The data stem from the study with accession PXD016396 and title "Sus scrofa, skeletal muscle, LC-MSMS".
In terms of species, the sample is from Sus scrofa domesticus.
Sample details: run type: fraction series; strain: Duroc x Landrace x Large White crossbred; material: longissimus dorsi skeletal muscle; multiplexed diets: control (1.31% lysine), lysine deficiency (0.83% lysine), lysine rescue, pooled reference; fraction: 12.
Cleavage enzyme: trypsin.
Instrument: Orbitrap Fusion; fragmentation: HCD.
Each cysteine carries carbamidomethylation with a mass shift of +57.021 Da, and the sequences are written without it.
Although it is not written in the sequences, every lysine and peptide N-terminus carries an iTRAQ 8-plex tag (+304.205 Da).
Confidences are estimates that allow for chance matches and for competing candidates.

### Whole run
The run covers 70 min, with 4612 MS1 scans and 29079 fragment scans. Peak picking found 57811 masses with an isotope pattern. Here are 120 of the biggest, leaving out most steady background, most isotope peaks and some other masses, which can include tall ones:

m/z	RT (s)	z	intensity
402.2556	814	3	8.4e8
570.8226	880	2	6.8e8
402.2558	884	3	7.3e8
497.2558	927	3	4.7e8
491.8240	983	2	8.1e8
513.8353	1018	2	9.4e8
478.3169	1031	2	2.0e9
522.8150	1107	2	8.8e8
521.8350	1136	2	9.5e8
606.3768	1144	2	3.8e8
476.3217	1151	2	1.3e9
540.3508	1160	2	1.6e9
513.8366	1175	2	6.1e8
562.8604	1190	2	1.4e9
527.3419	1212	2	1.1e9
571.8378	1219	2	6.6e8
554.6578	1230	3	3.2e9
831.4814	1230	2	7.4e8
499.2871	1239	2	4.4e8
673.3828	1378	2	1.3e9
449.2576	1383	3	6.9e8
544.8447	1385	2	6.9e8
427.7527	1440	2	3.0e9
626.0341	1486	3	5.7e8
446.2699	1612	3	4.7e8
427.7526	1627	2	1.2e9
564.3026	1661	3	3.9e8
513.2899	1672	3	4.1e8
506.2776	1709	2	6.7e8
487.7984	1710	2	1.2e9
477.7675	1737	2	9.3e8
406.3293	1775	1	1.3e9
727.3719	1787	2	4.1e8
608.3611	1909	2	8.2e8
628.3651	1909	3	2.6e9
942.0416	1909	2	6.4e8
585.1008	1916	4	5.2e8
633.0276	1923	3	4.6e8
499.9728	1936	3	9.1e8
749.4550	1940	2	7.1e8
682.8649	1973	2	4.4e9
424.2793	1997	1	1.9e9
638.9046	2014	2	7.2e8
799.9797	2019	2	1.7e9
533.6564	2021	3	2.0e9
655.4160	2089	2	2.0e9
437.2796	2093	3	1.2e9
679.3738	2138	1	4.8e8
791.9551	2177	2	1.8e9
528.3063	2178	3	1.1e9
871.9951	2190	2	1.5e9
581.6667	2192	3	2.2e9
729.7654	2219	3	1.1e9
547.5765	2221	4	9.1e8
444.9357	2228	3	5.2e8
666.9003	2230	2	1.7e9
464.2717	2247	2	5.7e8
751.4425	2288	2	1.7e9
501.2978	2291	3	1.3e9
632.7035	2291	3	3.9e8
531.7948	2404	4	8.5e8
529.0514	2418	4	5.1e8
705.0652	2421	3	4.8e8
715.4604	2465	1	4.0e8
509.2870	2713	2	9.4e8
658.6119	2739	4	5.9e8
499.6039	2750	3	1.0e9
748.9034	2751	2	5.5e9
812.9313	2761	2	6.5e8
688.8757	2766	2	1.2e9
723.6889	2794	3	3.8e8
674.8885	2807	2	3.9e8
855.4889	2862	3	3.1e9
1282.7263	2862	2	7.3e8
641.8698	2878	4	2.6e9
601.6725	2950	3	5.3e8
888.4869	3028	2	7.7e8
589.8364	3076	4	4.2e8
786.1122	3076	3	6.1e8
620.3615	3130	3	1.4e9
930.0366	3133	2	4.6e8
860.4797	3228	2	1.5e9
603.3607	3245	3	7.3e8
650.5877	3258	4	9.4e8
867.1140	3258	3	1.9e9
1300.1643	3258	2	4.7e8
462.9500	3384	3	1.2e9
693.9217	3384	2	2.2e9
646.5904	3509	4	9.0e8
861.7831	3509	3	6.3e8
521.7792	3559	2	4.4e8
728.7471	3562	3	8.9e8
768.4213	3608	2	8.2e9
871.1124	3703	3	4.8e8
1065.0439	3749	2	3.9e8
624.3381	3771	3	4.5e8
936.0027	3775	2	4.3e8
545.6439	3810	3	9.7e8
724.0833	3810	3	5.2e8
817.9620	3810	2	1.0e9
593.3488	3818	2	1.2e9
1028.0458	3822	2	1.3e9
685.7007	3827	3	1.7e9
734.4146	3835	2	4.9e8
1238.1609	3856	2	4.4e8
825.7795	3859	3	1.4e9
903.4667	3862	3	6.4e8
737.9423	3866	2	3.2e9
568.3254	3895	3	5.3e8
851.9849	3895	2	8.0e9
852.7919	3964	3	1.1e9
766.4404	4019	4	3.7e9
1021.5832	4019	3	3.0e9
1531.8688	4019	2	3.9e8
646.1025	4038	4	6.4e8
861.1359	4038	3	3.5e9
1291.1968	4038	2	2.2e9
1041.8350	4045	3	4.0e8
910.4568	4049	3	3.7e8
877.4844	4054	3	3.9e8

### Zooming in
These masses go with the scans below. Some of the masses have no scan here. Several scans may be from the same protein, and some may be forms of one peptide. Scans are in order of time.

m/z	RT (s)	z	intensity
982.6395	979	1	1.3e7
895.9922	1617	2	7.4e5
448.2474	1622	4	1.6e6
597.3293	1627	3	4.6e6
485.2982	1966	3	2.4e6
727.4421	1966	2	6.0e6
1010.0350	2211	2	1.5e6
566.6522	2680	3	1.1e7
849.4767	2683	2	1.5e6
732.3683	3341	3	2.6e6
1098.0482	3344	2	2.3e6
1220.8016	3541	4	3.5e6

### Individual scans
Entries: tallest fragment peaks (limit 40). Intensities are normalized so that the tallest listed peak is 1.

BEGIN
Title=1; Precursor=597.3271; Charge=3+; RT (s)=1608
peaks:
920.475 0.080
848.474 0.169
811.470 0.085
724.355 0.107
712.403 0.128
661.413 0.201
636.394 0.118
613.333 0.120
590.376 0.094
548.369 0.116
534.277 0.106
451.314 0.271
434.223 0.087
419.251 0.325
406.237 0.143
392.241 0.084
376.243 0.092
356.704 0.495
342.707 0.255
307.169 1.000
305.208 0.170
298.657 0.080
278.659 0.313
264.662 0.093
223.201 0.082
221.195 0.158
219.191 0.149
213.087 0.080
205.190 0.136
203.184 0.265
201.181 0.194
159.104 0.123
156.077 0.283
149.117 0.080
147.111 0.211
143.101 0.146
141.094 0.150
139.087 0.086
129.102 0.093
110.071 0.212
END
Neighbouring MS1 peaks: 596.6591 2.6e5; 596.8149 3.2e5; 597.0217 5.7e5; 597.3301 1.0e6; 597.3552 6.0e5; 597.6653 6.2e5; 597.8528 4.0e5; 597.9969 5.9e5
What each peak is: 451.314 y1+ +K, 636.394 y3+ +AN, 848.474 y5+ +PD, 419.251 b1+ +N, 278.659 b2++ +H, 613.333 b3+ +G, 307.169 b3++, 712.403 b4+ +V, 356.704 b4++, 811.470 b5+ +V, 406.237 b5++, 298.657 b3-NH3++, 213.087 internal-PD, 110.071 H immonium
Hits:
1. NHGVVMPDANK (0.99)

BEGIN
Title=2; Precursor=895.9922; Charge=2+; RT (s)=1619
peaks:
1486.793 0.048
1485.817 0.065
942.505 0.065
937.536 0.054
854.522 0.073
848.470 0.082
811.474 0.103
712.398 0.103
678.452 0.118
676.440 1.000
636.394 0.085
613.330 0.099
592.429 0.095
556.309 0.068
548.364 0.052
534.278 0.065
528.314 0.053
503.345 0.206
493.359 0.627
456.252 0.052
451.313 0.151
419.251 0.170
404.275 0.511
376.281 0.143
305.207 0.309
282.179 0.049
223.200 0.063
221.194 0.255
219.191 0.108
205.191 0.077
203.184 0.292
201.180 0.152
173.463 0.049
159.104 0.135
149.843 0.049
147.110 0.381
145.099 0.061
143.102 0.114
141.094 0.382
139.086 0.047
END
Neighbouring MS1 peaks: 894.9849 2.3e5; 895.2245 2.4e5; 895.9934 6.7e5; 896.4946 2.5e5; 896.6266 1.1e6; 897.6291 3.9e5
What each peak is: 451.313 y1+ +K, 636.394 y3+ +AN, 848.470 y5+ +PD, 419.251 b1+ +N, 556.309 b2+ +H, 613.330 b3+ +G, 712.398 b4+ +V, 942.505 b6+ +VM, 528.314 a2+
Hits:
1. NHGVVMPDANK via the M+1 peak (0.90)

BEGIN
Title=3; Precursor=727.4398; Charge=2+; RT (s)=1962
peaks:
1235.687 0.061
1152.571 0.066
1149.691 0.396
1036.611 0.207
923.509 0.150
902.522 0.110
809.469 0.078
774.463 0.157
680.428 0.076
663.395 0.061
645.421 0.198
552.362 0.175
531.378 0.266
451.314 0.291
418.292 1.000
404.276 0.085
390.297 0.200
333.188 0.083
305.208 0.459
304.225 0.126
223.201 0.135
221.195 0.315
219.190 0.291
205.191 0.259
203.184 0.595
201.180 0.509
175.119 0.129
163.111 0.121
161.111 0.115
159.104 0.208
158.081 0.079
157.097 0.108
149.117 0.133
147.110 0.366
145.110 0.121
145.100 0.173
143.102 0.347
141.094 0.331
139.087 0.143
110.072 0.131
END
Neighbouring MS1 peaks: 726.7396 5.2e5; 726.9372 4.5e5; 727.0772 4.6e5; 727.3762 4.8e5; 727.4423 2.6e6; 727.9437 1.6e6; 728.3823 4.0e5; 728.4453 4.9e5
What each peak is: 451.314 y1+ +K, 552.362 y2+ +T, 680.428 y3+ +Q, 809.469 y4+ +E, 923.509 y5+ +N, 1036.611 y6+ +L, 418.292 b1+ +I, 531.378 b2+ +L, 645.421 b3+ +N, 774.463 b4+ +E, 902.522 b5+ +Q, 663.395 y3-NH3+, 390.297 a1+
Hits:
1. ILNEQTK (0.99)

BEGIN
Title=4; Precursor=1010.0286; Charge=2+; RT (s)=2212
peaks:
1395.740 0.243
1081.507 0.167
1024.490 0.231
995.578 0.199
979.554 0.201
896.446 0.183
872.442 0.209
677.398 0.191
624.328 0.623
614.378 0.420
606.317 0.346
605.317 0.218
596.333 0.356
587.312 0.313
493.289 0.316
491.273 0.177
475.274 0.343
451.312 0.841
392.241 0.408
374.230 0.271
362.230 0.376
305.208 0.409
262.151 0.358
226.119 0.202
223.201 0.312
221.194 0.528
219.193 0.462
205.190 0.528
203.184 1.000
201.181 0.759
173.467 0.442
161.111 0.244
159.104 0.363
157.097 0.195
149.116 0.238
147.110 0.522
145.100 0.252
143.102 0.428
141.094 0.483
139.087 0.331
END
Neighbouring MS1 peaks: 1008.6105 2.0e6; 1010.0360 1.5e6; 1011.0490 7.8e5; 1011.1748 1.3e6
What each peak is: 451.312 y1+ +K, 614.378 y2+ +Y, 995.578 y6+, 1395.740 y10+, 392.241 b1+ +S, 493.289 b2+ +T, 624.328 b3+ +M, 1024.490 b7+, 1081.507 b8+ +G, 475.274 b2-H2O+, 606.317 b3-H2O+, 596.333 a3+
Hits:
1. STMPSSEGPQVYK (0.99)

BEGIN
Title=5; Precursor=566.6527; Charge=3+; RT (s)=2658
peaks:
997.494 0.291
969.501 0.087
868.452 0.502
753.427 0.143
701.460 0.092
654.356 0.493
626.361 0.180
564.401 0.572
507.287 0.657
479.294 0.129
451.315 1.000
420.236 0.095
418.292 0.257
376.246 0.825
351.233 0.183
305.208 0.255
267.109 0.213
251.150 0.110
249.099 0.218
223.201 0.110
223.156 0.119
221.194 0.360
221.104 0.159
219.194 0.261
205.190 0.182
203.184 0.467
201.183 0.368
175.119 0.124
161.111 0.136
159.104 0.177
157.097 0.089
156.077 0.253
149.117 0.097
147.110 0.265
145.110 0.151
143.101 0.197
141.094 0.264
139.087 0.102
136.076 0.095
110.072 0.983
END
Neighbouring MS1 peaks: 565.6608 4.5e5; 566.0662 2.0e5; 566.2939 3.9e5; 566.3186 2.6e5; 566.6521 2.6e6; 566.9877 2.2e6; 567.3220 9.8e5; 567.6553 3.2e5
What each peak is: 451.315 y1+ +K, 564.401 y2+ +L, 701.460 y3+ +H, 351.233 y3++, 376.246 b1+ +A, 507.287 b2+ +M, 654.356 b3+ +F, 753.427 b4+ +V, 868.452 b5+ +D, 997.494 b6+ +E, 479.294 a2+, 626.361 a3+, 969.501 a6+, 223.156 internal-HL-CO, 249.099 internal-EH-H2O, 251.150 internal-HL, 267.109 internal-EH, 110.072 H immonium
Hits:
1. AMFVDEHLK (0.99)

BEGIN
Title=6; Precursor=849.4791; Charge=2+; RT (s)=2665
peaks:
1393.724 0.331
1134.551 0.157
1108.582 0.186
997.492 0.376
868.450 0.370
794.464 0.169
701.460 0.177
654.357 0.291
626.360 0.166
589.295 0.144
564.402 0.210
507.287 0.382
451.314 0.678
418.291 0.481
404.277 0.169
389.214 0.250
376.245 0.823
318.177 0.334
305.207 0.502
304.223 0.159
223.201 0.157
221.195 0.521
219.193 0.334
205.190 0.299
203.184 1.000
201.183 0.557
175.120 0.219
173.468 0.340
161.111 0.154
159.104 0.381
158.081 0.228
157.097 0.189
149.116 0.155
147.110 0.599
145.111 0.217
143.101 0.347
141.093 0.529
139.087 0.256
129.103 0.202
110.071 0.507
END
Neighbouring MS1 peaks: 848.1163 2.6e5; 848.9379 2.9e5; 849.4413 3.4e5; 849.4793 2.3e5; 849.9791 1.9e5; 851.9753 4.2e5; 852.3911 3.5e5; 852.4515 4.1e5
The same neutral mass as scan 5, at another charge and at about the same time. Recurring here: scan 5's b1+, b2+, b3+, b5+, b6+, y1+, y2+ and y3+.
What each peak is: 451.314 y1+ +K, 564.402 y2+ +L, 701.460 y3+ +H, 376.245 b1+ +A, 507.287 b2+ +M, 654.357 b3+ +F, 868.450 b5+ +VD, 997.492 b6+ +E, 1134.551 b7+ +H, 626.360 a3+, 110.071 H immonium
Hits:
1. AMFVDEHLK (0.99)

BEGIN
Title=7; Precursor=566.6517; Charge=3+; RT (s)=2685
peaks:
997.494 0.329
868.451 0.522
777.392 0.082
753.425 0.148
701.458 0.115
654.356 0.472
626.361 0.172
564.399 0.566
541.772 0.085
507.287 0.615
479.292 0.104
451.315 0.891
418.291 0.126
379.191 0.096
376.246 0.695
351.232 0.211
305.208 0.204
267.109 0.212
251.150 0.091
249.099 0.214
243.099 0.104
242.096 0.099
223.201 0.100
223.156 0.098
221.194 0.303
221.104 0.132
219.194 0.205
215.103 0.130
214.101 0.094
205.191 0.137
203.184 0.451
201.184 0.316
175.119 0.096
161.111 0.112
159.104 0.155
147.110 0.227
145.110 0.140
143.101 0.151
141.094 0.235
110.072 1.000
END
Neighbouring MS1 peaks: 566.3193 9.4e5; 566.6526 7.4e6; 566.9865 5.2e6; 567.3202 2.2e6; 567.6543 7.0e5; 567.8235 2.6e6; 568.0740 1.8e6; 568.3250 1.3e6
Same precursor as scan 5 and at about the same time. Recurring here: scan 5's b3+, b4+, b5+, b6+, y1+, y2+, y3+ and y3++.
What each peak is: 451.315 y1+ +K, 564.399 y2+ +L, 701.458 y3+ +H, 351.232 y3++, 376.246 b1+ +A, 507.287 b2+ +M, 654.356 b3+ +F, 753.425 b4+ +V, 868.451 b5+ +D, 997.494 b6+ +E, 479.292 a2+, 626.361 a3+, 215.103 internal-VD, 223.156 internal-HL-CO, 249.099 internal-EH-H2O, 251.150 internal-HL, 267.109 internal-EH, 110.072 H immonium
Hits:
1. AMFVDEHLK (0.99)

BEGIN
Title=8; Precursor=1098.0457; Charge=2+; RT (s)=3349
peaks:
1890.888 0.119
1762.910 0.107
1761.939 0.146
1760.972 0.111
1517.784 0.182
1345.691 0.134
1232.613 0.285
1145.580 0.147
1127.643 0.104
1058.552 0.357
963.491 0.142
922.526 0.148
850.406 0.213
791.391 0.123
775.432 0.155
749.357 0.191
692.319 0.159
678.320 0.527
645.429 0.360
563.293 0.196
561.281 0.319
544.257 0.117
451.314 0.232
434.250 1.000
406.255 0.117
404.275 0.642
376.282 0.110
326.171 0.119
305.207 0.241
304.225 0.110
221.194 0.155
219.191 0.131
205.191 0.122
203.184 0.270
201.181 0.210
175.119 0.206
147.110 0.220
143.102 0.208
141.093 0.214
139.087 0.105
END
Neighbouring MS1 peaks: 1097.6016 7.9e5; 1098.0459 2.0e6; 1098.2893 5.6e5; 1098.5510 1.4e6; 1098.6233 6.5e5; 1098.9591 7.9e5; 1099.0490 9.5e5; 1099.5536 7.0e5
What each peak is: 175.119 y1+ +R, 561.281 y5+, 692.319 y6+ +M, 791.391 y7+ +V, 1058.552 y10+ +PAV, 1145.580 y11+ +S, 1232.613 y12+ +S, 1345.691 y13+ +L, 1517.784 y15+ +AT, 434.250 b1+ +E, 563.293 b2+ +E, 678.320 b3+ +D, 749.357 b4+ +A, 850.406 b5+ +T, 963.491 b6+ +L, 544.257 y5-NH3+, 406.255 a1+
Hits:
1. EEDATLSSPAVVMPTMGR (0.99)

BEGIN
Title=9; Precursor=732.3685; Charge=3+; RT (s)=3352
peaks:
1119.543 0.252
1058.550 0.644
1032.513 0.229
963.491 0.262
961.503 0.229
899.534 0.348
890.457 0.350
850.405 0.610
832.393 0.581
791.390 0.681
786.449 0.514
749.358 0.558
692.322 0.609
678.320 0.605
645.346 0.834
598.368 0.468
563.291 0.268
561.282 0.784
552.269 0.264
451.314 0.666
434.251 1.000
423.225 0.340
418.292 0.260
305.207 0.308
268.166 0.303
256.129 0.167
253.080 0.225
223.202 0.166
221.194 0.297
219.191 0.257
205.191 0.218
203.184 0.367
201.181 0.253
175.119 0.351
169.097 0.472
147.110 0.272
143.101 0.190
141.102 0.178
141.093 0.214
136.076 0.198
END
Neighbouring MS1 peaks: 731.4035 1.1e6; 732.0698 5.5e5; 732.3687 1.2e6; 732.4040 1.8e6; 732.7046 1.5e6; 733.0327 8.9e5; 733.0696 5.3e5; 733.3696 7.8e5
The same neutral mass as scan 8, at another charge and at about the same time. Shared peaks include that scan's b4+, b5+, b6+, y1+, y5+, y6+, y7+ and y10+.
What each peak is: 175.119 y1+ +R, 561.282 y5+, 692.322 y6+ +M, 791.390 y7+ +V, 890.457 y8+ +V, 961.503 y9+ +A, 1058.550 y10+ +P, 434.251 b1+ +E, 563.291 b2+ +E, 678.320 b3+ +D, 749.358 b4+ +A, 850.405 b5+ +T, 963.491 b6+ +L, 832.393 b5-H2O+, 1032.513 b7-H2O+, 1119.543 b8-H2O+, 141.102 internal-PA-CO, 169.097 internal-PA, 256.129 internal-SPA, 268.166 internal-PAV
Hits:
1. EEDATLSSPAVVMPTMGR (0.99)

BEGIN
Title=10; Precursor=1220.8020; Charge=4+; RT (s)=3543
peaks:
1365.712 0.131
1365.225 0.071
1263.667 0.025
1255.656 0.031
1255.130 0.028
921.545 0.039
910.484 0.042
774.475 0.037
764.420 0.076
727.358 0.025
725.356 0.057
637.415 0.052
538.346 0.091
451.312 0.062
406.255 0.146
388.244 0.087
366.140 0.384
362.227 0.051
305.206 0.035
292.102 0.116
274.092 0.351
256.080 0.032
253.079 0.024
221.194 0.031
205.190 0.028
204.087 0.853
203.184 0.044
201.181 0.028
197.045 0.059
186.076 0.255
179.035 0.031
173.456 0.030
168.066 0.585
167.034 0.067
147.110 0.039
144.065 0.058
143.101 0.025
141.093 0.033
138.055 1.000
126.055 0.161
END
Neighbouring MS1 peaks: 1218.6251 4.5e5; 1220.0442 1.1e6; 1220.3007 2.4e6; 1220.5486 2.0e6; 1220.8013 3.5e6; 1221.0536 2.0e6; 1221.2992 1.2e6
What each peak is: 451.312 y1+ +K, 538.346 y2+ +S, 637.415 y3+ +V, 774.475 y4+ +H, 921.545 y5+ +F, 406.255 b1+ +T, 764.420 b4+ +PFN, 138.055 oxonium HexNAc fragment, 144.065 oxonium HexNAc fragment, 168.066 oxonium HexNAc-2H2O, 186.076 oxonium HexNAc-H2O, 204.087 oxonium HexNAc, 366.140 oxonium HexHexNAc, 910.484 Y1+++, 1263.667 Y0++, 1365.225 Y1++
Hits:
1. TPFNPNLTTEADFHVSK carrying about 2353 Da of N-glycan of unsettled composition, taking the precursor as the M+1 isotope peak (0.90)

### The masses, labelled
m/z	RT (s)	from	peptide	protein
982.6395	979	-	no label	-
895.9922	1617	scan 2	NHGVVMPDANK via the M+1 peak	ALDH6A1
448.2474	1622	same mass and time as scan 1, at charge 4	NHGVVMPDANK	ALDH6A1
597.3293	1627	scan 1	NHGVVMPDANK	ALDH6A1
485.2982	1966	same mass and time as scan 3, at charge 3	ILNEQTK	Sarcoglycan delta (A0A8D0RKJ9)
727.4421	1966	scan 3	ILNEQTK	Sarcoglycan delta (A0A8D0RKJ9)
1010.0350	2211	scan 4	STMPSSEGPQVYK	Sarcoglycan delta (A0A8D0RKJ9)
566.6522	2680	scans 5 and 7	AMFVDEHLK	Serpin domain-containing protein (A0A8D0T0Y5)
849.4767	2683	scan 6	AMFVDEHLK	Serpin domain-containing protein (A0A8D0T0Y5)
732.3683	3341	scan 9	EEDATLSSPAVVMPTMGR	ALDH6A1
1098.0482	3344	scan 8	EEDATLSSPAVVMPTMGR	ALDH6A1
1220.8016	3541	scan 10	TPFNPNLTTEADFHVSK carrying about 2353 Da of N-glycan of unsettled composition, taking the precursor as the M+1 isotope peak	Serpin domain-containing protein (A0A8D0T0Y5)

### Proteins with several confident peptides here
- Scans 1, 2, 8 and 9: 2 peptides of Methylmalonate-semialdehyde/malonate-semialdehyde dehydrogenase [acylating], mitochondrial (ALDH6A1, A0A8D1DYX8). These scans cover residues 287-297 and 517-534 of its 534 residues.
- Scans 3 and 4: 2 peptides of Sarcoglycan delta (A0A8D0RKJ9). These scans cover residues 11-23 and 113-119 of its 297 residues.
- Scans 5, 6, 7 and 10: 2 peptides of Serpin domain-containing protein (A0A8D0T0Y5). These scans cover residues 138-146 and 217-233 of its 415 residues.